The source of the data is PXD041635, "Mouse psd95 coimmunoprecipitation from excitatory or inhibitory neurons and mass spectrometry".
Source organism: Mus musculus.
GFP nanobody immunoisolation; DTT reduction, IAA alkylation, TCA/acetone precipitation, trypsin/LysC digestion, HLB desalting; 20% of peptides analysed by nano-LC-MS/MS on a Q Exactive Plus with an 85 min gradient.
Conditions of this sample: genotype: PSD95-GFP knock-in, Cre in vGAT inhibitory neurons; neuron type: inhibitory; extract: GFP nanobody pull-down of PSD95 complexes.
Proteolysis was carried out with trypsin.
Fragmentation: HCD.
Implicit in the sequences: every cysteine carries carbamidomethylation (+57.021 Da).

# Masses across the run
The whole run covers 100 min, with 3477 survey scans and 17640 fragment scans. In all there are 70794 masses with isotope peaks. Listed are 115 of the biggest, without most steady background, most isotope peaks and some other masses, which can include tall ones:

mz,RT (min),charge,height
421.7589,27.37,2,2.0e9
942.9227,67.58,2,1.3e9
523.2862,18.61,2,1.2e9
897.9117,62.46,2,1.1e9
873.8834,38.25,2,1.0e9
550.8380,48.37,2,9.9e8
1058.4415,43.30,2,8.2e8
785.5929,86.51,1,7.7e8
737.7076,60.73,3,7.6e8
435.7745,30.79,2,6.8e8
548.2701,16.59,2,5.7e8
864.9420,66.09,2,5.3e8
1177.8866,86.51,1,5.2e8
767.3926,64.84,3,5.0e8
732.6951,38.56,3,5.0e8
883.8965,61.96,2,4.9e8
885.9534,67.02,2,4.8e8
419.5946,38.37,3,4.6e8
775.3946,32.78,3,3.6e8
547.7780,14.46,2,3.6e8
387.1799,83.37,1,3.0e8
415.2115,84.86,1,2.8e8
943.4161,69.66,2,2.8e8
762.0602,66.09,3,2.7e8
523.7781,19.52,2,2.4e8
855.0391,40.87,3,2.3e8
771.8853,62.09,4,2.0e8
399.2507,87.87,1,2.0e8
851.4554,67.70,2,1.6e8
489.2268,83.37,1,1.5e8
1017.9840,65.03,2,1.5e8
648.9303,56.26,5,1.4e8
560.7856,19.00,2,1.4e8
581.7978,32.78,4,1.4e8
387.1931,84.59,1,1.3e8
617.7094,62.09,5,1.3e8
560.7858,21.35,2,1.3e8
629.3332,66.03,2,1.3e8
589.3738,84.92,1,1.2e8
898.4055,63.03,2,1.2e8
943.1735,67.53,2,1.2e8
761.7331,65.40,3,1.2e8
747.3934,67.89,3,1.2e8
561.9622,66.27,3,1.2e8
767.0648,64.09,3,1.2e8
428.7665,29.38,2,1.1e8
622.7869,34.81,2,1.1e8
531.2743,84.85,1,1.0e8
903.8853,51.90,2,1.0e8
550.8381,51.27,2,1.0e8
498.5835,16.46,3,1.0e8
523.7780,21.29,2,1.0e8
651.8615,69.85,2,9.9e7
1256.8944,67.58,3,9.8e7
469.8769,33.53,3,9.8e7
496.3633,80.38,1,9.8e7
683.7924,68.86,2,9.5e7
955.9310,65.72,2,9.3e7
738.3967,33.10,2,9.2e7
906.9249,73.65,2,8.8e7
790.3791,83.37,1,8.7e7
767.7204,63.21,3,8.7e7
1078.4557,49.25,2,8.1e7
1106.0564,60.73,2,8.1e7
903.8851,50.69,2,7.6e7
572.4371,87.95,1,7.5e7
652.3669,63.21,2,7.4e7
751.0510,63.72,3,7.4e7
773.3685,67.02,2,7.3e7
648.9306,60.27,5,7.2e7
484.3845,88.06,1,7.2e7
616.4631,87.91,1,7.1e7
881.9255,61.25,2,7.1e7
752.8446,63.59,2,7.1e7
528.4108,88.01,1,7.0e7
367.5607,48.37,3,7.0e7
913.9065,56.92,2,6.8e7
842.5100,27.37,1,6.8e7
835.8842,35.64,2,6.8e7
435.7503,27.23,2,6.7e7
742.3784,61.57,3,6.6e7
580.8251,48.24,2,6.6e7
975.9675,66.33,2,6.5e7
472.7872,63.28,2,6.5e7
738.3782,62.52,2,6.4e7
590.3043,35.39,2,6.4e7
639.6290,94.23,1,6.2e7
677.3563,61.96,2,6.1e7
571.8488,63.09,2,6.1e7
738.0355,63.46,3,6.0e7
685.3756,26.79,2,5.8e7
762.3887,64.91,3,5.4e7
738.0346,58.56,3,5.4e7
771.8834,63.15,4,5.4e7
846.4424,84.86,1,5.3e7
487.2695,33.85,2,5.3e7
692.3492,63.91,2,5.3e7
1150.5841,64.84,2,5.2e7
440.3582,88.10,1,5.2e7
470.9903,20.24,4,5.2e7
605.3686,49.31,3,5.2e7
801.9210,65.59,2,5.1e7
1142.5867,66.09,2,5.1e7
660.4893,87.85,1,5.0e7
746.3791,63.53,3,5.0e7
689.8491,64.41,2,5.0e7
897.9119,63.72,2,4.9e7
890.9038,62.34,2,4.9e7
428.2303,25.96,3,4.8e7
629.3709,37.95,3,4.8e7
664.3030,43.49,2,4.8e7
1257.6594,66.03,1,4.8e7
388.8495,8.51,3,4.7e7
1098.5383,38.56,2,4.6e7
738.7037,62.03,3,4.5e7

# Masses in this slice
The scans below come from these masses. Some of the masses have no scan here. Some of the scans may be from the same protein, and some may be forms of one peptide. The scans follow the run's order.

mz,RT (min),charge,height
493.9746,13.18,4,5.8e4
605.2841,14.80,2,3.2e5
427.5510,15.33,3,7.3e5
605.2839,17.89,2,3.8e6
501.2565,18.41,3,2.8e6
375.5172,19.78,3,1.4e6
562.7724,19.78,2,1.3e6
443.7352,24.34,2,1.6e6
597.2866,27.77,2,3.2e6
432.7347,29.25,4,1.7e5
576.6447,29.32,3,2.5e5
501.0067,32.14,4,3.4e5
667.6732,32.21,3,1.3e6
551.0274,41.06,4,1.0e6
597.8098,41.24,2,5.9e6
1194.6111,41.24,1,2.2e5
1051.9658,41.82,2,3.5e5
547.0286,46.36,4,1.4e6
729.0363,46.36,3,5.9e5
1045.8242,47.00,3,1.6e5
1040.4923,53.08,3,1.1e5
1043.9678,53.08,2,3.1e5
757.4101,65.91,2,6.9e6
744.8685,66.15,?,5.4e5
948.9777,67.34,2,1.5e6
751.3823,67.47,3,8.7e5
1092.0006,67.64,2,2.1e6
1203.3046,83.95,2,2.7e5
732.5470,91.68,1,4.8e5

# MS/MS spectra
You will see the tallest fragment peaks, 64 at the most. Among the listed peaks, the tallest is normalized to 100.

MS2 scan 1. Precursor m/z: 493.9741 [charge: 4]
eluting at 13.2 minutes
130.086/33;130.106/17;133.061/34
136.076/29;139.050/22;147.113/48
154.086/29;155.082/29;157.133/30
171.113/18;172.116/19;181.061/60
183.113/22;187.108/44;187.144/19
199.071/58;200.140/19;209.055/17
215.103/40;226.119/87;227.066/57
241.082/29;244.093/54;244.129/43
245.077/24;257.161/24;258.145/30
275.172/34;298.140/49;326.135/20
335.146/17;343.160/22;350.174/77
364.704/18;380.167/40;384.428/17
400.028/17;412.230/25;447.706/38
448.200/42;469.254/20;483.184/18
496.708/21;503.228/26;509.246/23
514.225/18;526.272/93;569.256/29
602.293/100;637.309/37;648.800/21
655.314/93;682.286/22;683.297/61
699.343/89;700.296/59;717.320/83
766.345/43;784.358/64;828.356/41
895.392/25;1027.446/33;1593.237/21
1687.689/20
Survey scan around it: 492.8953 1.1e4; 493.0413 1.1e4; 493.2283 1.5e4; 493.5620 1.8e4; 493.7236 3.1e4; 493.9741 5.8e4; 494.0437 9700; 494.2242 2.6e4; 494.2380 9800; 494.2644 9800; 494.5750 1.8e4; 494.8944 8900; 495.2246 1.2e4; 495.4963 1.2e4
Shortlist:
1. EDVDKMQVDQEEGGHQK isolated at M+1 | 99%
From: Heat shock 70 kDa protein 4L (Hspa4l, P48722)
Assigned peaks:
130.086 y1-NH3
147.113 y1
227.066 b2-H2O
244.093 int EGG
245.077 b2
257.161 y2-H2O
258.145 y2-NH3
275.172 y2
326.135 b3-H2O
343.160 int QVD
380.167 int GGHQ
412.230 y3
447.706 y8-H2O++
448.200 y8-NH3++
469.254 y4
503.228 int DKMQ
509.246 y5-NH3
514.225 y9++
526.272 y5
569.256 b5-H2O
637.309 y6-H2O
655.314 y6
700.296 b6-H2O
766.345 y7-H2O
784.358 y7
828.356 b7-H2O
895.392 y8-NH3
1027.446 y9

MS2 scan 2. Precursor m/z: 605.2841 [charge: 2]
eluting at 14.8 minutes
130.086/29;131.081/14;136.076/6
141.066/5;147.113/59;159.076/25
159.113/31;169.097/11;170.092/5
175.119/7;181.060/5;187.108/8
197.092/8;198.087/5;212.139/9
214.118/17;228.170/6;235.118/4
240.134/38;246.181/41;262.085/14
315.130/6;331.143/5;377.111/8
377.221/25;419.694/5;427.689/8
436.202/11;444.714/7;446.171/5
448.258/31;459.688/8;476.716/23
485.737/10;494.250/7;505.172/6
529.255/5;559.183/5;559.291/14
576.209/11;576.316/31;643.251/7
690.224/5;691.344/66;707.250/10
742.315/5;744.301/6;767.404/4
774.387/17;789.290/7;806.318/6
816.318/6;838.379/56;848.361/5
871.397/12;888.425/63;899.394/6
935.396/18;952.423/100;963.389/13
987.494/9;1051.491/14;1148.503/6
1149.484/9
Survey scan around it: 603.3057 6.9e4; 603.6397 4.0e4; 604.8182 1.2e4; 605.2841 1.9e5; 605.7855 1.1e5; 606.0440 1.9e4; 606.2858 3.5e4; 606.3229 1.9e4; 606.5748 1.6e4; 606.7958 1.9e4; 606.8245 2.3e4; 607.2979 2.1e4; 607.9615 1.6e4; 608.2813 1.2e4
Shortlist:
1. ASVNM(ox)DQAMVK | 99%
From: Disks large-associated protein 1 (Dlgap1, Q9D415)
Assigned peaks:
130.086 y1-NH3
131.081 a2
141.066 b2-H2O
147.113 y1
159.076 b2
159.113 int SV-CO
169.097 int SV-H2O
187.108 int SV
214.118 int VN
228.170 y2-H2O
240.134 b3-H2O
246.181 y2
262.085 int NM(ox)
315.130 int DQA
331.143 int QAM
377.111 int NM(ox)D
377.221 y3
419.694 y7++
444.714 y8-CH4SO++
446.171 int DQAM
448.258 y4
476.716 y8++
505.172 int NM(ox)DQ
559.291 y5-NH3
576.316 y5
691.344 y6
744.301 b7-H2O
816.318 b8-NH3
838.379 y7
888.425 y8-CH4SO
935.396 y8-NH3
952.423 y8
987.494 y9-CH4SO
1051.491 y9

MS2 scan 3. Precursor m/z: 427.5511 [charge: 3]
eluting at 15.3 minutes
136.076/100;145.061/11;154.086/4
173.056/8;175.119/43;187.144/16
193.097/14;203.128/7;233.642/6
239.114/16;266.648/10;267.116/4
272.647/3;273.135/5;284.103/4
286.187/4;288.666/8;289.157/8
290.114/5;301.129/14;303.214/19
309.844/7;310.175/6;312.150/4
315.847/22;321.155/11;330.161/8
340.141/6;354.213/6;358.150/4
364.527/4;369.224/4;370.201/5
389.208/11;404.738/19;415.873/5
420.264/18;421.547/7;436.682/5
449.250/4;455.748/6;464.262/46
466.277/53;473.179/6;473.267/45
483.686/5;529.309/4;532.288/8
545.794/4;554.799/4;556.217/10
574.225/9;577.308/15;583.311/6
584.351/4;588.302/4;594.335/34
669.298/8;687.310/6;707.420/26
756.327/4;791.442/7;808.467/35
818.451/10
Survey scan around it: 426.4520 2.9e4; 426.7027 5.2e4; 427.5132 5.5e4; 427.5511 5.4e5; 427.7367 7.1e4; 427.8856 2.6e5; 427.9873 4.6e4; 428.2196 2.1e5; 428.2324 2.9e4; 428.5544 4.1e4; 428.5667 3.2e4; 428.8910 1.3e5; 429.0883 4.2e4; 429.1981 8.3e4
Shortlist:
1. DGYHTLQYKR | 99%
From: Disks large-associated protein 1 (Dlgap1, Q9D415)
Assigned peaks:
136.076 immonium Y
145.061 a2
173.056 b2
175.119 y1
233.642 y3++
239.114 int HT
273.135 int YH-CO
286.187 y2-NH3
289.157 y4-NH3++
301.129 int YH
303.214 y2
315.847 y7+++
354.213 y5++
358.150 int GYH
370.201 y8+++
389.208 y9+++
404.738 y6++
421.547 p-H2O+++
449.250 y3-NH3
464.262 y7-H2O++
466.277 y3
473.179 b4
473.267 y7++
545.794 y8-H2O++
554.799 y8++
556.217 b5-H2O
574.225 b5
577.308 y4-NH3
583.311 y9++
594.335 y4
669.298 b6-H2O
687.310 b6
707.420 y5
791.442 y6-NH3
808.467 y6

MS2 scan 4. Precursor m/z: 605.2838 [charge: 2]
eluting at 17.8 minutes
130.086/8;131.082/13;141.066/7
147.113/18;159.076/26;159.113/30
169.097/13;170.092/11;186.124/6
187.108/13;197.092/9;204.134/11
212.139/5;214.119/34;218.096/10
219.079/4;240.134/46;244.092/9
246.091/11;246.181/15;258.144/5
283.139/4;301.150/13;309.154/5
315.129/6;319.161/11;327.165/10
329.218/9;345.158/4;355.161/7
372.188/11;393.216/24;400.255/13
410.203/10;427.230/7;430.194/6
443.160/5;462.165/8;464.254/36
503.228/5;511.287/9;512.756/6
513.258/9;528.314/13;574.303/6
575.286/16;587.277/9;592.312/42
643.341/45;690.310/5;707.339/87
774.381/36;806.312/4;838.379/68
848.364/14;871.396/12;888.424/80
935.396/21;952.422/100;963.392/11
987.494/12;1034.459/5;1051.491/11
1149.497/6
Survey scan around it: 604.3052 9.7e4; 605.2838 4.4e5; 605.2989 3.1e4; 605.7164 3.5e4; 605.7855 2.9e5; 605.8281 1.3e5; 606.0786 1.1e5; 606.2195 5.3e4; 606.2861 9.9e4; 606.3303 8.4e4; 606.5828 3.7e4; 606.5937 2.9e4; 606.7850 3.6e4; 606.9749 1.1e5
Same precursor as scan 2, but 3 min later. A modification may sit on another residue here, which would move the fragments between the two sites. The peaks in common include scan 2's b2, y1, y2, y7, y8 and y9.
Shortlist:
1. ASVNMDQAM(ox)VK | 99%
From: Disks large-associated protein 1 (Dlgap1, Q9D415)
Assigned peaks:
130.086 y1-NH3
131.082 a2
141.066 b2-H2O
147.113 y1
159.076 b2
159.113 int SV-CO
169.097 int SV-H2O
186.124 int VN-CO
187.108 int SV
214.119 int VN
218.096 int NM-CO
219.079 int AM(ox)
240.134 b3-H2O
244.092 int DQ
246.091 int NM
246.181 y2
258.144 b3
283.139 int SVN-H2O
301.150 int SVN
315.129 int DQA
329.218 y3-CH4SO
345.158 int VNM
355.161 b4-NH3
372.188 b4
393.216 y3
400.255 y4-CH4SO
462.165 int DQAM(ox)
464.254 y4
503.228 b5
528.314 y5-CH4SO
575.286 y5-NH3
592.312 y5
643.341 y6-CH4SO
690.310 y6-NH3
707.339 y6
774.381 y7-CH4SO
838.379 y7
888.424 y8-CH4SO
935.396 y8-NH3
952.422 y8
987.494 y9-CH4SO
1034.459 y9-NH3
1051.491 y9

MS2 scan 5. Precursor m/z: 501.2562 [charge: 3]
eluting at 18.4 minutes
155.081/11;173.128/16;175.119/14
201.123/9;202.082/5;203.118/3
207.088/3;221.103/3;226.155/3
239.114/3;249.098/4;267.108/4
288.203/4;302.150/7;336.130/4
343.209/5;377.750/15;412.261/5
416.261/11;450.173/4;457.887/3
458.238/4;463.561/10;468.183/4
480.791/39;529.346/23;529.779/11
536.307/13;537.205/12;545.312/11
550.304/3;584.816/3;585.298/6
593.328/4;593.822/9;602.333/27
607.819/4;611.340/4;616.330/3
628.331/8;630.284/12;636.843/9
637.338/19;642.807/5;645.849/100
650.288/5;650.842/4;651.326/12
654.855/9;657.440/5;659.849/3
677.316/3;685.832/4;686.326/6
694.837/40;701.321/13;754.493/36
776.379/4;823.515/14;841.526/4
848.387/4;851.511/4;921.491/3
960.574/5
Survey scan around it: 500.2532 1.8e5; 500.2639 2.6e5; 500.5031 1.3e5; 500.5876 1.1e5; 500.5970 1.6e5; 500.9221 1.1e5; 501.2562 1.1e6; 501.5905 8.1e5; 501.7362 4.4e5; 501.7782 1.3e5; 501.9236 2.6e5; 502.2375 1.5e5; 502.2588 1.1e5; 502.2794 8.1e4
Shortlist:
1. ISNEHS(ph)PKLQIR | 99%
From: Disks large-associated protein 1 (Dlgap1, Q9D415)
Assigned peaks:
173.128 a2
175.119 y1
201.123 b2
202.082 int SN
226.155 int PK
239.114 int EH-CO
249.098 int EH-H2O
267.108 int EH
288.203 y2
377.750 y6++
412.261 y7-H3PO4++
416.261 y3
463.561 y11+++
468.183 int SNEH
480.791 y8-H3PO4++
529.346 y4
529.779 y8++
545.312 y9-H3PO4++
585.298 y9-H2O++
602.333 y10-H3PO4++
642.807 y10-NH3++
645.849 y11-H3PO4++
650.288 b6-H3PO4
651.326 y10++
657.440 y5
685.832 y11-H2O++
686.326 y11-NH3++
694.837 y11++
754.493 y6
823.515 y7-H3PO4
921.491 y7
960.574 y8-H3PO4

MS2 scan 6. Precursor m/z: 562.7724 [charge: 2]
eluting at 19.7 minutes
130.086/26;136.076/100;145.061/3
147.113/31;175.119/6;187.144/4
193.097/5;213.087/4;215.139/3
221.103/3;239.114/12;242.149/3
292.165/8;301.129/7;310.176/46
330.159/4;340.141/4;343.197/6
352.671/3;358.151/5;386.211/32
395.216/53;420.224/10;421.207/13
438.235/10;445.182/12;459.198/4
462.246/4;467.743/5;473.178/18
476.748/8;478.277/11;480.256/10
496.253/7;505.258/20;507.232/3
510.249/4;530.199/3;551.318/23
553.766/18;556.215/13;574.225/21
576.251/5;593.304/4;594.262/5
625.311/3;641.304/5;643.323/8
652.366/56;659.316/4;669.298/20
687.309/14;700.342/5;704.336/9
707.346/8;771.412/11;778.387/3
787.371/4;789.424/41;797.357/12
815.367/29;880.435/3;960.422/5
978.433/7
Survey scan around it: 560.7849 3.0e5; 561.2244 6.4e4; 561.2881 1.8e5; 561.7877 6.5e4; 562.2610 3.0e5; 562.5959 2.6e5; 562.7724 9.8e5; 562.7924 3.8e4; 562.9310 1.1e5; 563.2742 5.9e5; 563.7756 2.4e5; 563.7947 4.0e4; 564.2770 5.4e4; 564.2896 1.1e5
Relative to scan 3, the neutral mass is about 156.10 Da lighter. Recurring here: that scan's b4, b5 and b6. Moved by the same mass: scan 3's y2 to 147.113 (y1 here), y3 to 310.176 (y2 here), y4 to 438.235 (y3 here), y5 to 551.318 (y4 here), y6 to 652.366 (y5 here).
Shortlist:
1. DGYHTLQYK | 99%
From: Disks large-associated protein 1 (Dlgap1, Q9D415)
Assigned peaks:
130.086 y1-NH3
136.076 immonium Y
145.061 a2
147.113 y1
187.144 int TL-CO
215.139 int TL
242.149 int LQ
292.165 y2-H2O
301.129 int YH
310.176 y2
343.197 int TLQ
358.151 int GYH
386.211 y6-H2O++
395.216 y6++
420.224 y3-H2O
421.207 y3-NH3
438.235 y3
445.182 a4
459.198 int GYHT
467.743 y7-H2O++
473.178 b4
476.748 y7++
480.256 int HTLQ
496.253 y8-H2O++
505.258 y8++
551.318 y4
553.766 p-H2O++
556.215 b5-H2O
574.225 b5
652.366 y5
659.316 a6
669.298 b6-H2O
687.309 b6
771.412 y6-H2O
787.371 a7
789.424 y6
797.357 b7-H2O
815.367 b7
960.422 b8-H2O
978.433 b8
Probable second peptide in the scan: HTGPNSPDTANDGFVR, 3+, precursor 562.26. Ions: y1 175.119, b2 239.114, y4 478.277, b5 507.232, y5 593.304, b6 594.262, y6 707.346, y7 778.387

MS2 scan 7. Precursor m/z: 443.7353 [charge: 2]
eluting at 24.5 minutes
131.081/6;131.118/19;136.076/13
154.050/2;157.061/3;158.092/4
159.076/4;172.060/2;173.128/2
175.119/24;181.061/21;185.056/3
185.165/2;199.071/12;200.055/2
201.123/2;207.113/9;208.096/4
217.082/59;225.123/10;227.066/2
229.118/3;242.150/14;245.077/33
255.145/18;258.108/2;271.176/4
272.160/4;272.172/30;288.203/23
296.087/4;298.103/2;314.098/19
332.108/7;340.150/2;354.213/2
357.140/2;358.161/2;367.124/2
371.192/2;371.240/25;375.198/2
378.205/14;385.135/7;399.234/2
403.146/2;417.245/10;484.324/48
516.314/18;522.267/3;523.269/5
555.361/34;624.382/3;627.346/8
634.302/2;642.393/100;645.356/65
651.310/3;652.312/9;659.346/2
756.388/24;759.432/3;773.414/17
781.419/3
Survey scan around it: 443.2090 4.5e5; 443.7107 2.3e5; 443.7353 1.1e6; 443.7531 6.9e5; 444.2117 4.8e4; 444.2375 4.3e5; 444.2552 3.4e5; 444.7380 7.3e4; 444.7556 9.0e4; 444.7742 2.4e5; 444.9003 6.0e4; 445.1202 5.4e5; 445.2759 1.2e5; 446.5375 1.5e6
Shortlist:
1. DESALVPR | 99%
From: Disks large-associated protein 1 (Dlgap1, Q9D415)
Assigned peaks:
131.081 int SA-CO
158.092 y1-NH3
159.076 int SA
175.119 y1
217.082 a2
227.066 b2-H2O
245.077 b2
255.145 y2-NH3
272.160 int SAL
272.172 y2
314.098 b3-H2O
332.108 b3
354.213 y3-NH3
371.240 y3
385.135 b4-H2O
403.146 b4
484.324 y4
555.361 y5
624.382 y6-H2O
642.393 y6

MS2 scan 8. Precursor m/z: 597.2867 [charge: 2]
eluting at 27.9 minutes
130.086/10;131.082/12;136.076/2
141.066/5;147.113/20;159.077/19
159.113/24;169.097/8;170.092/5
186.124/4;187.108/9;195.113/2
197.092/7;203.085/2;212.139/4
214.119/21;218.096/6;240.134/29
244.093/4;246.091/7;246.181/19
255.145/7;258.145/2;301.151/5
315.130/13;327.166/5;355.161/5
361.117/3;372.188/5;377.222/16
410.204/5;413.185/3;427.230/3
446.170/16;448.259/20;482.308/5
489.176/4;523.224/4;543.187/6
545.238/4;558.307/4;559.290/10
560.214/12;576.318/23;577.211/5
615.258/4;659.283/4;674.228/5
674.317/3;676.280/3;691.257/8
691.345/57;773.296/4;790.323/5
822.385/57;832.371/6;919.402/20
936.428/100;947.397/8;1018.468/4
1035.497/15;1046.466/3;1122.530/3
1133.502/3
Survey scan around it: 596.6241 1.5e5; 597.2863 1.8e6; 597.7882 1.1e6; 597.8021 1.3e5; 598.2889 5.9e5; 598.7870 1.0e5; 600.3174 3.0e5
Against scan 4, this peptide measures about 15.99 Da lighter. Recurring here: that scan's b2, b3, b4, y1 and y2. Shifted by that mass: that scan's y3 to 377.222, y4 to 448.259, y5 to 576.318, y6 to 691.345, y7 to 822.385.
Shortlist:
1. ASVNMDQAMVK | 99%
From: Disks large-associated protein 1 (Dlgap1, Q9D415)
Assigned peaks:
130.086 y1-NH3
131.082 a2
141.066 b2-H2O
147.113 y1
159.077 b2
159.113 int SV-CO
169.097 int SV-H2O
186.124 int VN-CO
187.108 int SV
203.085 int AM
214.119 int VN
218.096 int NM-CO
240.134 b3-H2O
244.093 int DQ
246.091 int NM
246.181 y2
258.145 b3
301.151 int SVN
315.130 int DQA
355.161 b4-NH3
361.117 int NMD
372.188 b4
377.222 y3
446.170 int MDQA
448.259 y4
489.176 int NMDQ
559.290 y5-NH3
576.318 y5
674.317 y6-NH3
691.345 y6
822.385 y7
919.402 y8-NH3
936.428 y8
1018.468 y9-NH3
1035.497 y9
1122.530 y10

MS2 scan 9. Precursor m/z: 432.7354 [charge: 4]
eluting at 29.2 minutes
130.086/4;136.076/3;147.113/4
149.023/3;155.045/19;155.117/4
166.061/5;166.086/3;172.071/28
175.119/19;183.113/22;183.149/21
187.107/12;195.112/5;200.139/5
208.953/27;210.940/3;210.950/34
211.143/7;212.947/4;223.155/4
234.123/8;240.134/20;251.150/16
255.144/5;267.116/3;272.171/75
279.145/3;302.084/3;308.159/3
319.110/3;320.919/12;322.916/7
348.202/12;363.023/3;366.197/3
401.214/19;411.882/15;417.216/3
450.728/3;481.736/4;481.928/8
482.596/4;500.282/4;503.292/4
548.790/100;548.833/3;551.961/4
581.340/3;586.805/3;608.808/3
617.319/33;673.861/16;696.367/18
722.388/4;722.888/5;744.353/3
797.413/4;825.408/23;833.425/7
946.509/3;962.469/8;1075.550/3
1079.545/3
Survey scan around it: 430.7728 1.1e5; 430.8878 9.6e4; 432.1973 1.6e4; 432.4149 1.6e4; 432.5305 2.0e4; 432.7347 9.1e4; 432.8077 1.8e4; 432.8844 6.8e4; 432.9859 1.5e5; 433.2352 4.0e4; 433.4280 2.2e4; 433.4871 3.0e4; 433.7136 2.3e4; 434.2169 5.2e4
Shortlist:
1. GNLPLHPVRVEDEPR | 99%
From: Protein shisa-9 (Shisa9, Q9CZN4)
Assigned peaks:
155.045 b2-NH3
172.071 b2
175.119 y1
183.149 int LP-CO
211.143 int LP
223.155 int LH-CO
251.150 int LH
255.144 y2-NH3
272.171 y2
348.202 int PLH
366.197 y9+++
401.214 y3
411.882 y10+++
450.728 y7++
481.928 y12+++
548.790 y9++
581.340 int PVRVE
608.808 y10-NH3++
617.319 y10++
673.861 y11++
696.367 int PVRVED
722.388 y12++
722.888 y12++ iso1
744.353 y6
1079.545 y9-NH3

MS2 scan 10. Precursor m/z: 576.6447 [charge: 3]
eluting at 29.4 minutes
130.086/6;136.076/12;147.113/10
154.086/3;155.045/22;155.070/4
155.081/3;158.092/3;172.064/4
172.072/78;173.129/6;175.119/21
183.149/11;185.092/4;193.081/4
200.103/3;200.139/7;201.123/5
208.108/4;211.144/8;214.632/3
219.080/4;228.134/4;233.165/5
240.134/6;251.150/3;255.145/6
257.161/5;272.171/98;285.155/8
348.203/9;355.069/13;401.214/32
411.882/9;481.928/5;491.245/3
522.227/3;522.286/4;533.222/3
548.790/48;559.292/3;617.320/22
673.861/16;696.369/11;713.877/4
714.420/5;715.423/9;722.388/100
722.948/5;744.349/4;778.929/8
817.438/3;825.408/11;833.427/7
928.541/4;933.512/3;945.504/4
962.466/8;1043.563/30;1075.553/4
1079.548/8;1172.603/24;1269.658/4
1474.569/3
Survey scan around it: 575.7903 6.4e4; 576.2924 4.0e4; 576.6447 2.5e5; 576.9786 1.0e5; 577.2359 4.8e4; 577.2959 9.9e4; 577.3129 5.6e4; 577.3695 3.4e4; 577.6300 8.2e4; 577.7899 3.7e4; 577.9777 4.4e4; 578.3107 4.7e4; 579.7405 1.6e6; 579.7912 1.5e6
The same neutral mass as scan 9, in a different charge state and at about the same time. Recurring here: that scan's y2, y3, y6, y9++, y10++, y11++, y12++ and y12+++.
Shortlist:
1. GNLPLHPVRVEDEPR | 99%
From: Protein shisa-9 (Shisa9, Q9CZN4)
Assigned peaks:
155.045 b2-NH3
158.092 y1-NH3
172.072 b2
175.119 y1
183.149 int LP-CO
200.139 int NL-CO
211.144 int LP
228.134 int NL
251.150 int LH
255.145 y2-NH3
257.161 a3
272.171 y2
285.155 b3
348.203 int PLH
401.214 y3
481.928 y12+++
548.790 y9++
617.320 y10++
673.861 y11++
696.369 int PVRVED
713.877 y12-NH3++
722.388 y12++
744.349 y6
778.929 y13++
1079.548 y9-NH3

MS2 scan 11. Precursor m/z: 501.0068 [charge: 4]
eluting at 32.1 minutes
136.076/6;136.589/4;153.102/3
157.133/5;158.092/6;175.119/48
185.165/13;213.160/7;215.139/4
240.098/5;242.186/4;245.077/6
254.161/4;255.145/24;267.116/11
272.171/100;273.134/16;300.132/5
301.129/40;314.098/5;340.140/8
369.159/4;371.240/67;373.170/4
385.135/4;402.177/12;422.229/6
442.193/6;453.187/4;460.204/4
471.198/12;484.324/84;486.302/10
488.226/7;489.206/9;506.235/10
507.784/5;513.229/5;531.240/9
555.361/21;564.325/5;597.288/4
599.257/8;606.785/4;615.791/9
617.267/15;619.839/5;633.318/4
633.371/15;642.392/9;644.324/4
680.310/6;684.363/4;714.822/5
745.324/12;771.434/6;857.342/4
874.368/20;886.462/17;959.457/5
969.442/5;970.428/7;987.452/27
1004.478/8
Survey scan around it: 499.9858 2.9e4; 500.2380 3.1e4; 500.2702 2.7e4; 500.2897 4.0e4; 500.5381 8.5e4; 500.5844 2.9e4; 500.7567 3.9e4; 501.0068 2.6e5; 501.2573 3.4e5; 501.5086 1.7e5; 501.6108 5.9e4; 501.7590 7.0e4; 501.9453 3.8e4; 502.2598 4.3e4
Against scan 7, the neutral mass is about 1114.54 Da heavier. Recurring here: scan 7's y1, y2, y3, y4, y5 and y6.
Shortlist:
1. HYTSQQELKDESALVPR | 99%
From: Disks large-associated protein 1 (Dlgap1, Q9D415)
Assigned peaks:
136.076 immonium Y
136.589 y2++
158.092 y1-NH3
175.119 y1
185.165 int LV-CO
213.160 int LV
242.186 int LK
245.077 int DE
254.161 y2-H2O
255.145 y2-NH3
272.171 y2
273.134 a2
300.132 b5-H2O++
301.129 b2
371.240 y3
373.170 b6++
402.177 b3
460.204 int KDES
471.198 b4-H2O
484.324 y4
489.206 b4
507.784 y9++
555.361 y5
564.325 y10++
599.257 b5-H2O
606.785 b10-H2O++
615.791 b10++
617.267 b5
619.839 y11-H2O++
642.392 y6
680.310 b11++
684.363 y12-NH3++
714.822 b12-H2O++
745.324 b6
771.434 y7
857.342 b7-NH3
874.368 b7
886.462 y8
959.457 a8
969.442 b8-H2O
970.428 b8-NH3
987.452 b8

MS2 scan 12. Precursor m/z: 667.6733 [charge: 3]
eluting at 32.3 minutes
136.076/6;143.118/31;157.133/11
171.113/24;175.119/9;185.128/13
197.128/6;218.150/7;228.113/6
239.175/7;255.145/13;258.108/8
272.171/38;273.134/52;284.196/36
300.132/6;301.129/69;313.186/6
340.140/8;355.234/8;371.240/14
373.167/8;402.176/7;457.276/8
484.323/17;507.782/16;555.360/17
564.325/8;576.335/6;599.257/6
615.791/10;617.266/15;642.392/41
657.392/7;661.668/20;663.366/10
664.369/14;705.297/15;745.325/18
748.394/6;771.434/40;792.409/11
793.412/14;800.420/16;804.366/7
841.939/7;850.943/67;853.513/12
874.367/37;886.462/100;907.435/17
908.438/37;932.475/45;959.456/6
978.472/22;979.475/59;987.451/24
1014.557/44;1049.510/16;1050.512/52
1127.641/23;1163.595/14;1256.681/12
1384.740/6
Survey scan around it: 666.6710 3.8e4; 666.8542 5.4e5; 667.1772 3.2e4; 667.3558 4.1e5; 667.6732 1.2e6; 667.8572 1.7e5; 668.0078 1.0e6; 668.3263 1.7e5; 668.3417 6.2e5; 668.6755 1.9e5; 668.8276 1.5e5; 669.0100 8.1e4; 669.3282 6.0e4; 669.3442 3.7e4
The same neutral mass as scan 11, at another charge and at about the same time. The peaks in common include that scan's y3, y4, y5, y6, y7, y8, y9++ and y10++.
Shortlist:
1. HYTSQQELKDESALVPR | 99%
From: Disks large-associated protein 1 (Dlgap1, Q9D415)
Assigned peaks:
136.076 immonium Y
157.133 int AL-CO
175.119 y1
185.128 int AL
197.128 int VP
255.145 y2-NH3
258.108 int QE
272.171 y2
273.134 a2
300.132 b5-H2O++
301.129 b2
313.186 y6-NH3++
371.240 y3
373.167 b6++
402.176 b3
484.323 y4
507.782 y9++
555.360 y5
564.325 y10++
599.257 b5-H2O
615.791 b10++
617.266 b5
642.392 y6
661.668 p-H2O+++
745.325 b6
748.394 y13-NH3++
771.434 y7
800.420 y14++
841.939 y15-H2O++
850.943 y15++
874.367 b7
886.462 y8
932.475 y16++
959.456 a8
987.451 b8
1014.557 y9
1127.641 y10
1256.681 y11
1384.740 y12
Probable second peptide in the scan: GILAADESTGSIAK, 2+, precursor 666.85. Ions: b2 171.113, y2 218.150, b3 284.196, b4 355.234, y6 576.335, y7 663.366, y8 792.409, y9 907.435, y10 978.472, y11 1049.510

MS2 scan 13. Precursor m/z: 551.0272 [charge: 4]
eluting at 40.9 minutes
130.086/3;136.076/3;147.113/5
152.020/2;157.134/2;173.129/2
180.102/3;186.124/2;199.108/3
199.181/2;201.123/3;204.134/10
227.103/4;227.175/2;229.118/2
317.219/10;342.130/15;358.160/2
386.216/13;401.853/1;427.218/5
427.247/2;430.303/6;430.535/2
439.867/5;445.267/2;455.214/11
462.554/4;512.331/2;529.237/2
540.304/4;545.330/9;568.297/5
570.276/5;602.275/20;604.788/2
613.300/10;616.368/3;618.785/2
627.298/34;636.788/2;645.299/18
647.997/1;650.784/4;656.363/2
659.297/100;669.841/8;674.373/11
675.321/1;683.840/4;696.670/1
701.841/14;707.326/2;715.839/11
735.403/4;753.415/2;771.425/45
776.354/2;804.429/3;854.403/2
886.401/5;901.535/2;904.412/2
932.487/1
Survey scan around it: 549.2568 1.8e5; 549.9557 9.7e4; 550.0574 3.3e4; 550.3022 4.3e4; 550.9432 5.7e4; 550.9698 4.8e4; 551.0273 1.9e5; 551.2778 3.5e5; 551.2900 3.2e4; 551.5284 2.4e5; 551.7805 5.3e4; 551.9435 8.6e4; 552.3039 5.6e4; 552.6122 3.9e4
Shortlist:
1. LM(ox)EREERENNLPEDILGK | 99%
From: Disks large-associated protein 1 (Dlgap1, Q9D415)
Assigned peaks:
130.086 y1-NH3
147.113 y1
186.124 y2-H2O
199.108 int PE-CO
199.181 int IL-CO
201.123 int DI-CO
204.134 y2
227.103 int PE
227.175 int IL
229.118 int DI
317.219 y3
342.130 int PED
358.160 int EDI
386.216 y7++
401.853 b9+++
430.303 y4
439.867 b10+++
455.214 int LPED
529.237 int EREN
545.330 y5
568.297 int PEDIL
602.275 b9++
650.784 b10-NH3++
656.363 y6-H2O
659.297 b10++
674.373 y6
696.670 y17+++
707.326 b11-NH3++
715.839 b11++
753.415 y7-H2O
771.425 y7
886.401 b14++

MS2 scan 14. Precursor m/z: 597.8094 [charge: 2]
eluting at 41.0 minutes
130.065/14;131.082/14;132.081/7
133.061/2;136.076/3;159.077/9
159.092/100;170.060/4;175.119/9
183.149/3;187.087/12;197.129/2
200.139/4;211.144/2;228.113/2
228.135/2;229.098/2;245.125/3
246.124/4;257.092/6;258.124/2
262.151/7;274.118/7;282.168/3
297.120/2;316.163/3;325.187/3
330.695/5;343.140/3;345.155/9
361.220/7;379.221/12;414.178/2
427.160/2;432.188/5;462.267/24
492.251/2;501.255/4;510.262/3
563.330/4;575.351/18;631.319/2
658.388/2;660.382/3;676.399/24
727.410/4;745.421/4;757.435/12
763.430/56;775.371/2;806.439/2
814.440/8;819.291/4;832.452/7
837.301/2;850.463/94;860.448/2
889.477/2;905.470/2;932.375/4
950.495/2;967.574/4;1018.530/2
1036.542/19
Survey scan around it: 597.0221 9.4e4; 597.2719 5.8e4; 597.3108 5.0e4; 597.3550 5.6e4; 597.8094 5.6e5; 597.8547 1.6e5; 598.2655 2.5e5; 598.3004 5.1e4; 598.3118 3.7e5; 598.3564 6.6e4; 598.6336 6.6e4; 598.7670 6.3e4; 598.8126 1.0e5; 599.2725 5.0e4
Shortlist:
1. SAWSSTLTVSR | 99%
From: Disks large-associated protein 1 (Dlgap1, Q9D415)
Assigned peaks:
131.082 a2
159.077 b2
159.092 immonium W
175.119 y1
245.125 y2-NH3
246.124 int WS-CO
258.124 int AW
262.151 y2
274.118 int WS
345.155 b3
361.220 y3
414.178 b4-H2O
432.188 b4
462.267 y4
510.262 y9-NH3++
575.351 y5
658.388 y6-H2O
676.399 y6
745.421 y7-H2O
763.430 y7
832.452 y8-H2O
850.463 y8
1018.530 y9-H2O
1036.542 y9

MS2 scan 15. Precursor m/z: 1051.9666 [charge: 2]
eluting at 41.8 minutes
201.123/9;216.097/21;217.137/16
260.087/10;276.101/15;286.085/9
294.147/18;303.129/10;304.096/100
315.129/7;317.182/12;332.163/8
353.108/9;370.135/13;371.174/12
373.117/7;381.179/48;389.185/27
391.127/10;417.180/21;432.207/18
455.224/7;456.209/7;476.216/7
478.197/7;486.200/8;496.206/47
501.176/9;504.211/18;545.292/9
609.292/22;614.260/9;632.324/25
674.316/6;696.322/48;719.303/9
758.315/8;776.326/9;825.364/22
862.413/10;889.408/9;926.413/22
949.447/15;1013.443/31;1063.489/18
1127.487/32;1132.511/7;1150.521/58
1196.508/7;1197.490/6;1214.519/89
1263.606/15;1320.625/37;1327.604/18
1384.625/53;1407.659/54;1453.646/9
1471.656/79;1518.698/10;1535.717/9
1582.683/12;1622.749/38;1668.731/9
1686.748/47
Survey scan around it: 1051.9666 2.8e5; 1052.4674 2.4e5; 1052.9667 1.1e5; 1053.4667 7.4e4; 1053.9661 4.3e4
Shortlist:
1. GDMISQSGLSNSTESLDSM(ox)K | 99%
From: Disks large-associated protein 1 (Dlgap1, Q9D415)
Assigned peaks:
201.123 int IS
216.097 int SQ
276.101 a3
286.085 b3-H2O
294.147 y2
303.129 int SQS
304.096 b3
317.182 y3-CH4SO
332.163 int MIS
381.179 y3
389.185 a4
417.180 b4
432.207 y4-CH4SO
476.216 a5
478.197 y4-H2O
486.200 b5-H2O
496.206 y4
504.211 b5
545.292 y5-CH4SO
609.292 y5
614.260 b6-H2O
632.324 y6-CH4SO
696.322 y6
719.303 b7
758.315 b8-H2O
776.326 b8
825.364 y7
862.413 y8-CH4SO
889.408 b9
926.413 y8
949.447 y9-CH4SO
1013.443 y9
1063.489 y10-CH4SO
1127.487 y10
1150.521 y11-CH4SO
1196.508 y11-H2O
1197.490 y11-NH3
1214.519 y11
1263.606 y12-CH4SO
1320.625 y13-CH4SO
1327.604 y12
1384.625 y13
1407.659 y14-CH4SO
1453.646 y14-H2O
1471.656 y14
1535.717 y15-CH4SO
1582.683 y15-NH3
1622.749 y16-CH4SO
1668.731 y16-H2O
1686.748 y16

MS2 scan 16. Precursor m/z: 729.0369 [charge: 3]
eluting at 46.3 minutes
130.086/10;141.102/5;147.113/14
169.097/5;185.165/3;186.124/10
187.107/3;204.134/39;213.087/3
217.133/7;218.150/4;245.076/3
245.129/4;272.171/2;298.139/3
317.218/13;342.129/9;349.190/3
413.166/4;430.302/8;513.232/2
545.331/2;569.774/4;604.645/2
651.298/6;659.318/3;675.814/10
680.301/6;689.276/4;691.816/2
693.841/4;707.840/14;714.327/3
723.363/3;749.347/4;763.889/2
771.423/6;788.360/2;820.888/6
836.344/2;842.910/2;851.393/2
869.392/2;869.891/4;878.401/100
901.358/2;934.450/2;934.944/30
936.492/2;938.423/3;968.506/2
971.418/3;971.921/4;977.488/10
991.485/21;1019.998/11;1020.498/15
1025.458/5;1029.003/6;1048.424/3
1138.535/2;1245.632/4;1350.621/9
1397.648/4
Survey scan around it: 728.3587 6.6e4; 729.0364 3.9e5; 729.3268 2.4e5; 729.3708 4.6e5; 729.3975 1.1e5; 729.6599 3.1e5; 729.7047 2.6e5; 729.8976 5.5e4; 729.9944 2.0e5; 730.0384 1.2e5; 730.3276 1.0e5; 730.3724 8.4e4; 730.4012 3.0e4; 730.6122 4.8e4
Relative to scan 13, the neutral mass is about 15.99 Da lighter. The peaks in common include scan 13's y1, y2, y3, y4, y5 and y7. Shifted by that mass, divided by the ion's charge: that scan's b10++ to 651.298, b11++ to 707.840, b14++ to 878.401.
Shortlist:
1. LMEREERENNLPEDILGK | 99%
From: Disks large-associated protein 1 (Dlgap1, Q9D415)
Assigned peaks:
130.086 y1-NH3
147.113 y1
186.124 y2-H2O
187.107 y2-NH3
204.134 y2
245.076 int ED
245.129 b2
317.218 y3
342.129 int PED
430.302 y4
545.331 y5
604.645 y15+++
651.298 b10++
659.318 b5
707.840 b11++
723.363 p-NH3+++
763.889 y13++
771.423 y7
788.360 b6
820.888 b13++
869.392 b14-H2O++
869.891 b14-NH3++
878.401 b14++
934.944 b15++
991.485 b16++
1019.998 b17++
1020.498 b17++ iso1
1397.648 b11-NH3
Probable second peptide in the scan: FPAEDEFPDLSSHNNHMAK, 3+, precursor 729.33. Ions: y2 218.150, y3 349.190, b6 689.276, b7 836.344, y7 851.393, y8 938.423, y9 1025.458, b9 1048.424, y10 1138.535, y12 1350.621

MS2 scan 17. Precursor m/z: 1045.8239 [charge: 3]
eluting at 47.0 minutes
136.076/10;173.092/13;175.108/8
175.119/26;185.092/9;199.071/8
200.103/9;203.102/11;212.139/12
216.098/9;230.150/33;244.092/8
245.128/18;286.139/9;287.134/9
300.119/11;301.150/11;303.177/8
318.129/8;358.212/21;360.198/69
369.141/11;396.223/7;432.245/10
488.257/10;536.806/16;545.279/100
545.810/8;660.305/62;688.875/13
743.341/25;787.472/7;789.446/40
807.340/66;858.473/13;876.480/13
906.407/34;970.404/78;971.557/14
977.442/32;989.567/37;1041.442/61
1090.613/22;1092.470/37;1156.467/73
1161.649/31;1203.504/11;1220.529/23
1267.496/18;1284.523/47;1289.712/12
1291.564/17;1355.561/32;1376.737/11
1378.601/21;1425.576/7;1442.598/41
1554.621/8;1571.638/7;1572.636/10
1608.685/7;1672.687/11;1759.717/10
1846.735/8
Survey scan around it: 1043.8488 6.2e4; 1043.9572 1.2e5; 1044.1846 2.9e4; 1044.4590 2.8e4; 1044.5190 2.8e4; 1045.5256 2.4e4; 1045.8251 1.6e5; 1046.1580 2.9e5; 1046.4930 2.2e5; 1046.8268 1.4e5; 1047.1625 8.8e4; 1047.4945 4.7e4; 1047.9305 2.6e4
Shortlist:
1. TTTKPFISITAQSSTESAQDAYM(ox)DGQGQR | 99%
From: Disks large-associated protein 1 (Dlgap1, Q9D415)
Assigned peaks:
136.076 immonium Y
173.092 int TA
175.108 a2
175.119 y1
185.092 b2-H2O
200.103 int AQ
203.102 b2
212.139 int TK-H2O
216.098 int QS
230.150 int TK
244.092 int QD
245.128 int PF
286.139 b3-H2O
287.134 int AQS
300.119 int STE-H2O
301.150 int TAQ
303.177 y2
318.129 int STE
358.212 int PFI
360.198 y3
432.245 b4
488.257 y4
536.806 b10-H2O++
545.279 y5
545.810 b10++
660.305 y6
688.875 b13++
743.341 y7-CH4SO
789.446 b7
807.340 y7
858.473 b8-H2O
876.480 b8
906.407 y8-CH4SO
970.404 y8
971.557 b9-H2O
977.442 y9-CH4SO
989.567 b9
1041.442 y9
1090.613 b10
1092.470 y10-CH4SO
1156.467 y10
1161.649 b11
1220.529 y11-CH4SO
1267.496 y11-NH3
1284.523 y11
1289.712 b12
1291.564 y12-CH4SO
1355.561 y12
1376.737 b13
1378.601 y13-CH4SO
1425.576 y13-NH3
1442.598 y13
1554.621 y14-NH3
1571.638 y14
1572.636 y14 iso1
1608.685 y15-CH4SO
1672.687 y15
1759.717 y16
1846.735 y17

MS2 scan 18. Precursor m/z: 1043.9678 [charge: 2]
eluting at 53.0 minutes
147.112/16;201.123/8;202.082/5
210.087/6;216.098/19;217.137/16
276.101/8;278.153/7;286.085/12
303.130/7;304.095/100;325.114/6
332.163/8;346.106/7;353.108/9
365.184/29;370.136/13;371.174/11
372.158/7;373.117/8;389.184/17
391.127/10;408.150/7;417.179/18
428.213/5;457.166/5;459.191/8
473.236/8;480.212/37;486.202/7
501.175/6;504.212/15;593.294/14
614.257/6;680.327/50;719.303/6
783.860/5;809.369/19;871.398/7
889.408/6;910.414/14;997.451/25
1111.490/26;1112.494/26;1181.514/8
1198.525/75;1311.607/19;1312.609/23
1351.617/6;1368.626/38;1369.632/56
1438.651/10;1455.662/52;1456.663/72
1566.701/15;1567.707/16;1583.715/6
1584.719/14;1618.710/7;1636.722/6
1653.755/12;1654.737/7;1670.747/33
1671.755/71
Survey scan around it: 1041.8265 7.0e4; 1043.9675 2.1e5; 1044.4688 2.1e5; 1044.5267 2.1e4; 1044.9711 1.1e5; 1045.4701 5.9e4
Relative to scan 15, this peptide measures about 16.00 Da lighter. Recurring here: scan 15's b3, b4, b5, b7 and b9. Moved by the same mass: that scan's y2 to 278.153, y3 to 365.184, y4 to 480.212, y5 to 593.294, y6 to 680.327.
Shortlist:
1. GDMISQSGLSNSTESLDSMK | 99%
From: Disks large-associated protein 1 (Dlgap1, Q9D415)
Assigned peaks:
147.112 y1
201.123 int IS
202.082 int SN
216.098 int SQ
276.101 a3
278.153 y2
286.085 b3-H2O
303.130 int SQS
304.095 b3
332.163 int MIS
365.184 y3
389.184 a4
417.179 b4
480.212 y4
486.202 b5-H2O
504.212 b5
593.294 y5
614.257 b6-H2O
680.327 y6
719.303 b7
809.369 y7
871.398 b9-H2O
889.408 b9
910.414 y8
997.451 y9
1111.490 y10
1112.494 y10 iso1
1198.525 y11
1311.607 y12
1312.609 y12 iso1
1368.626 y13
1369.632 y13 iso1
1455.662 y14
1456.663 y14 iso1
1566.701 y15-NH3
1567.707 y15-NH3 iso1
1583.715 y15
1670.747 y16

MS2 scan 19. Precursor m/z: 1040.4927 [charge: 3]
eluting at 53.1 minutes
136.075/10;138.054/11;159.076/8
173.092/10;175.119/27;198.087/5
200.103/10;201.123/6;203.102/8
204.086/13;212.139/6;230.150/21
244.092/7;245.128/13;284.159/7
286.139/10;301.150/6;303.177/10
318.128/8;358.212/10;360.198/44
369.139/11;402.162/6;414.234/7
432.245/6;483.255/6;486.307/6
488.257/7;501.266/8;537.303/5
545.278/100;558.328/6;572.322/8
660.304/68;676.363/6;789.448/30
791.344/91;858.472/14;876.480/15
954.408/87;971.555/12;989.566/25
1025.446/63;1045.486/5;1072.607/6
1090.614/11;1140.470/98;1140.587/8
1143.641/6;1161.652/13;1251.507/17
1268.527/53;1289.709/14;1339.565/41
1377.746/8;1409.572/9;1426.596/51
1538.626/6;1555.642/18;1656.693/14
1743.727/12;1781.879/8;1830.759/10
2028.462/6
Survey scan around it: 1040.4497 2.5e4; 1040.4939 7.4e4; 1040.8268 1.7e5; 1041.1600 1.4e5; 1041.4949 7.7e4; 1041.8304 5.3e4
Compared with scan 17, the neutral mass is about 15.99 Da lighter. Shared peaks include that scan's b11, b12, y1, y2, y3, y4, y5 and y6. Shifted by that mass: scan 17's y7 to 791.344, y8 to 954.408, y9 to 1025.446, y10 to 1140.470, y11 to 1268.527.
Shortlist:
1. TTTKPFISITAQSSTESAQDAYMDGQGQR | 99%
From: Disks large-associated protein 1 (Dlgap1, Q9D415)
Assigned peaks:
136.075 immonium Y
159.076 int SA
173.092 int TA
175.119 y1
200.103 int AQ
201.123 int IS
203.102 b2
212.139 int TK-H2O
230.150 int TK
244.092 int QD
245.128 int PF
286.139 b3-H2O
301.150 int TAQ
303.177 y2
318.128 int STE
358.212 int PFI
360.198 y3
402.162 int SAQD
414.234 b4-H2O
432.245 b4
486.307 int KPFI
488.257 y4
545.278 y5
558.328 int PFISI
572.322 b11-H2O++
660.304 y6
676.363 b6
789.448 b7
791.344 y7
858.472 b8-H2O
876.480 b8
954.408 y8
971.555 b9-H2O
989.566 b9
1025.446 y9
1072.607 b10-H2O
1090.614 b10
1140.470 y10
1143.641 b11-H2O
1161.652 b11
1251.507 y11-NH3
1268.527 y11
1289.709 b12
1339.565 y12
1409.572 y13-NH3
1426.596 y13
1538.626 y14-NH3
1555.642 y14
1656.693 y15
1743.727 y16
1830.759 y17

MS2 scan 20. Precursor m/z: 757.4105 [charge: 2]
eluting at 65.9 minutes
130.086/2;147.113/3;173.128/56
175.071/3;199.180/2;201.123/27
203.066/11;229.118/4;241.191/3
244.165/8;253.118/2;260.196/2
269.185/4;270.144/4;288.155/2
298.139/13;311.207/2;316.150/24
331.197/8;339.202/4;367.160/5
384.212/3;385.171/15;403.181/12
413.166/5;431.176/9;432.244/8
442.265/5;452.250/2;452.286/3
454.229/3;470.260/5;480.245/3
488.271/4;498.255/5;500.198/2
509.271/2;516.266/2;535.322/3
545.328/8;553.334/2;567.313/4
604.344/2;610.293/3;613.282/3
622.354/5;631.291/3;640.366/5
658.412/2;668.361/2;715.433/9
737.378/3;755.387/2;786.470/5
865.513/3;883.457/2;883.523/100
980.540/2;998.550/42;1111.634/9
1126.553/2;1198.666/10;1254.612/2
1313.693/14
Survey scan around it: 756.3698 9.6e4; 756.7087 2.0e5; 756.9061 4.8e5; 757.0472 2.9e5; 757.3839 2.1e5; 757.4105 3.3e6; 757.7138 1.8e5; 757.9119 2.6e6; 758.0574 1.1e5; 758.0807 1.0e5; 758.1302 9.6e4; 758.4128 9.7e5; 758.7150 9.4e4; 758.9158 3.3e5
Shortlist:
1. SLDSLDPAGLLTSPK | 99%
From: Disks large-associated protein 1 (Dlgap1, Q9D415)
Assigned peaks:
130.086 y1-NH3
147.113 y1
173.128 a2
175.071 int DS-CO
201.123 b2
203.066 int DS
229.118 int LD
244.165 y2
288.155 a3
298.139 b3-H2O
316.150 b3
331.197 y3
339.202 int PAGL
385.171 b4-H2O
403.181 b4
431.176 int DSLD
432.244 y4
442.265 y9++
452.286 int PAGLL
488.271 a5
498.255 b5-H2O
516.266 b5
545.328 y5
553.334 int PAGLLT
613.282 b6-H2O
631.291 b6
658.412 y6
715.433 y7
786.470 y8
865.513 y9-H2O
883.523 y9
980.540 y10-H2O
998.550 y10
1111.634 y11
1198.666 y12
1313.693 y13

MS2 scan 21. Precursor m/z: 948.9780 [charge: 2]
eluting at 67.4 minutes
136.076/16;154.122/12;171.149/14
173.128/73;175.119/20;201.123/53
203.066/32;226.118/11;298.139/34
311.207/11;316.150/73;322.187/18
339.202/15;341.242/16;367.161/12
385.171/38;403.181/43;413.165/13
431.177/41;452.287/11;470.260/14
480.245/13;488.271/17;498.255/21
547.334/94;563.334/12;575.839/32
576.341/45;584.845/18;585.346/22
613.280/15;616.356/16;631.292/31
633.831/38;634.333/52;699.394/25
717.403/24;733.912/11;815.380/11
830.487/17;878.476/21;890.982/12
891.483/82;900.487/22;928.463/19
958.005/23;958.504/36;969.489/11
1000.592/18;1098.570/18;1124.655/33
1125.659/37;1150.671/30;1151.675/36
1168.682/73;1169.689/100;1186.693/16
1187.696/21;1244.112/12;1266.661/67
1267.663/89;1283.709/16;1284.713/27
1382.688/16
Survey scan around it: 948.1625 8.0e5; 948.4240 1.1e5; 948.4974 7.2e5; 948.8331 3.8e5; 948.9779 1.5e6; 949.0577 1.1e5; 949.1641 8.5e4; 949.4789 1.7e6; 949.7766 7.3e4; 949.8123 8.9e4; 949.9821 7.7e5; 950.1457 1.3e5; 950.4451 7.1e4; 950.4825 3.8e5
Against scan 20, the neutral mass is about 383.13 Da heavier. Recurring here: that scan's b2, b3, b4 and b6. Shifted by that mass, divided by the ion's charge: that scan's y4 to 815.380 (y6 here), y5 to 928.463 (y7 here), y7 to 1098.570 (y9 here), y9 to 1266.661 (y11 here), y9++ to 633.831 (y11++ here).
Shortlist:
1. SLDSLDPAGLLTS(ph)PKFR | 98%
From: Disks large-associated protein 1 (Dlgap1, Q9D415)
Assigned peaks:
173.128 a2
175.119 y1
201.123 b2
203.066 int DS
226.118 int PAG
298.139 b3-H2O
316.150 b3
322.187 y2
339.202 int PAGL
385.171 b4-H2O
403.181 b4
431.177 int DSLD
452.287 int PAGLL
498.255 b5-H2O
547.334 y4
584.845 y11-H3PO4++
585.346 y11-H3PO4++ iso1
613.280 b6-H2O
616.356 y5-H3PO4
631.292 b6
633.831 y11++
634.333 y11++ iso1
717.403 y6-H3PO4
815.380 y6
830.487 y7-H3PO4
928.463 y7
969.489 b10
1000.592 y9-H3PO4
1098.570 y9
1168.682 y11-H3PO4
1169.689 y11-H3PO4 iso1
1266.661 y11
1267.663 y11 iso1
1283.709 y12-H3PO4

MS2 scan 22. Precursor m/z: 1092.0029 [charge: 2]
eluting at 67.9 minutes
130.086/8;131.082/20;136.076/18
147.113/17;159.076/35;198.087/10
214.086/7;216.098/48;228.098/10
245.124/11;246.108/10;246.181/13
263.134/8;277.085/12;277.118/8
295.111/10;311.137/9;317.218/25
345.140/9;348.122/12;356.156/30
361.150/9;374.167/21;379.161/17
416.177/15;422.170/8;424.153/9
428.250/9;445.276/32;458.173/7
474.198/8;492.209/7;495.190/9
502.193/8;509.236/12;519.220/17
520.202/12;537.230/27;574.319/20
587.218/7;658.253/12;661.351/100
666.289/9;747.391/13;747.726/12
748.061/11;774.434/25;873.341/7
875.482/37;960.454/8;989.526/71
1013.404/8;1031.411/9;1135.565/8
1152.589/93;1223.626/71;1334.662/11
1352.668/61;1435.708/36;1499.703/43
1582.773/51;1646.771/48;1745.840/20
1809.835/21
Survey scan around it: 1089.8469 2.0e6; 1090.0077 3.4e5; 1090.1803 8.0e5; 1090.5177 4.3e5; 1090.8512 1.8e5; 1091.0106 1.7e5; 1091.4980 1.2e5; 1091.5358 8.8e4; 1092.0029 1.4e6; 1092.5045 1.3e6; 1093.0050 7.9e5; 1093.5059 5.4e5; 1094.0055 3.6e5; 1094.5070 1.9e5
Shortlist:
1. SASQYFM(ox)EAYNTISEQAVK | 99%
From: Disks large-associated protein 1 (Dlgap1, Q9D415)
Assigned peaks:
130.086 y1-NH3
131.082 a2
136.076 immonium Y
147.113 y1
159.076 b2
198.087 int SQ-H2O
216.098 int SQ
228.098 b3-H2O
246.108 b3
246.181 y2
277.085 int M(ox)E
295.111 int FM(ox)
311.137 int YF
317.218 y3
345.140 int SEQ
348.122 int M(ox)EA
356.156 b4-H2O
361.150 int SQY-H2O
374.167 b4
379.161 int SQY
416.177 int SEQA
424.153 int FM(ox)E
428.250 y4-NH3
445.276 y4
458.173 int YFM(ox)
495.190 int FM(ox)EA
509.236 a5
519.220 b5-H2O
520.202 b5-NH3
537.230 b5
574.319 y5
587.218 int YFM(ox)E
661.351 y6
666.289 b6-H2O
774.434 y7
875.482 y8
989.526 y9
1013.404 b9-H2O
1031.411 b9
1135.565 y10-NH3
1152.589 y10
1223.626 y11
1334.662 y12-H2O
1352.668 y12
1435.708 y13-CH4SO
1499.703 y13
1582.773 y14-CH4SO
1646.771 y14
1745.840 y15-CH4SO
1809.835 y15

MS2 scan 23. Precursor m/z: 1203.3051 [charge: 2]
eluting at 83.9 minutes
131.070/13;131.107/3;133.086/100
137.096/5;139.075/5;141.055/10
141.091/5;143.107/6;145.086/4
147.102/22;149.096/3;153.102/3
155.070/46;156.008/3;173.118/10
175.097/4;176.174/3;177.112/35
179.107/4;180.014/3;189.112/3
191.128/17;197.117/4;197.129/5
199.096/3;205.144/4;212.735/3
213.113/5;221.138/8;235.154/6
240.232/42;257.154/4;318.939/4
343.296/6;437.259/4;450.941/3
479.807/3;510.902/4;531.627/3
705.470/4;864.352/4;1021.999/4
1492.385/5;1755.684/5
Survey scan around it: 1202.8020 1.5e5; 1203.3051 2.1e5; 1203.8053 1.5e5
Shortlist: none found

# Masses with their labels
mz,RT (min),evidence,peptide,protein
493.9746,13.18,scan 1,EDVDKMQVDQEEGGHQK isolated at M+1,Hspa4l
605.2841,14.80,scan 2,ASVNM(ox)DQAMVK,Dlgap1
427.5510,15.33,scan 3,DGYHTLQYKR,Dlgap1
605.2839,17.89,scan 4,ASVNMDQAM(ox)VK,Dlgap1
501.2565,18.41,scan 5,ISNEHS(ph)PKLQIR,Dlgap1
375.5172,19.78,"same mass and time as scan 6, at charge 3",DGYHTLQYK,Dlgap1
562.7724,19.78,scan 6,DGYHTLQYK,Dlgap1
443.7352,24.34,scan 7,DESALVPR,Dlgap1
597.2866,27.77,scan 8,ASVNMDQAMVK,Dlgap1
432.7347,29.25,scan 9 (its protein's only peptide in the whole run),GNLPLHPVRVEDEPR,Shisa9 (rests on one peptide)
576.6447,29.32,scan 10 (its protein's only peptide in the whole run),GNLPLHPVRVEDEPR,Shisa9 (rests on one peptide)
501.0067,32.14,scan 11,HYTSQQELKDESALVPR,Dlgap1
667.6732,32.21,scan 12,HYTSQQELKDESALVPR,Dlgap1
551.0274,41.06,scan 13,LM(ox)EREERENNLPEDILGK,Dlgap1
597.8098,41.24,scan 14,SAWSSTLTVSR,Dlgap1
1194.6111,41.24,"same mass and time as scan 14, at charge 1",SAWSSTLTVSR,Dlgap1
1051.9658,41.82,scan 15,GDMISQSGLSNSTESLDSM(ox)K,Dlgap1
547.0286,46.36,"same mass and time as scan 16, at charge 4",LMEREERENNLPEDILGK,Dlgap1
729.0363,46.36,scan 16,LMEREERENNLPEDILGK,Dlgap1
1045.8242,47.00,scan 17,TTTKPFISITAQSSTESAQDAYM(ox)DGQGQR,Dlgap1
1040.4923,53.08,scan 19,TTTKPFISITAQSSTESAQDAYMDGQGQR,Dlgap1
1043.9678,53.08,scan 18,GDMISQSGLSNSTESLDSMK,Dlgap1
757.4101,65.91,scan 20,SLDSLDPAGLLTSPK,Dlgap1
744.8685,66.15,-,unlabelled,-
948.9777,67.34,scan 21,SLDSLDPAGLLTS(ph)PKFR,Dlgap1
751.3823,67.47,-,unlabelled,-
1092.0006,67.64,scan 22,SASQYFM(ox)EAYNTISEQAVK,Dlgap1
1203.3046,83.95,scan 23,unlabelled,-
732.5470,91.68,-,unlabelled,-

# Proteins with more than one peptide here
- Scans 2, 3, 4, 5, 6, 7, 8, 11, 12, 13, 14, 15, 16, 17, 18, 19, 20, 21 and 22: 13 peptides of Disks large-associated protein 1 (Dlgap1, Q9D415). These scans cover residues 74-90, 116-125, 237-255, 283-293, 301-311, 398-409, 425-441, 565-613 and 828-845 of its 992 residues.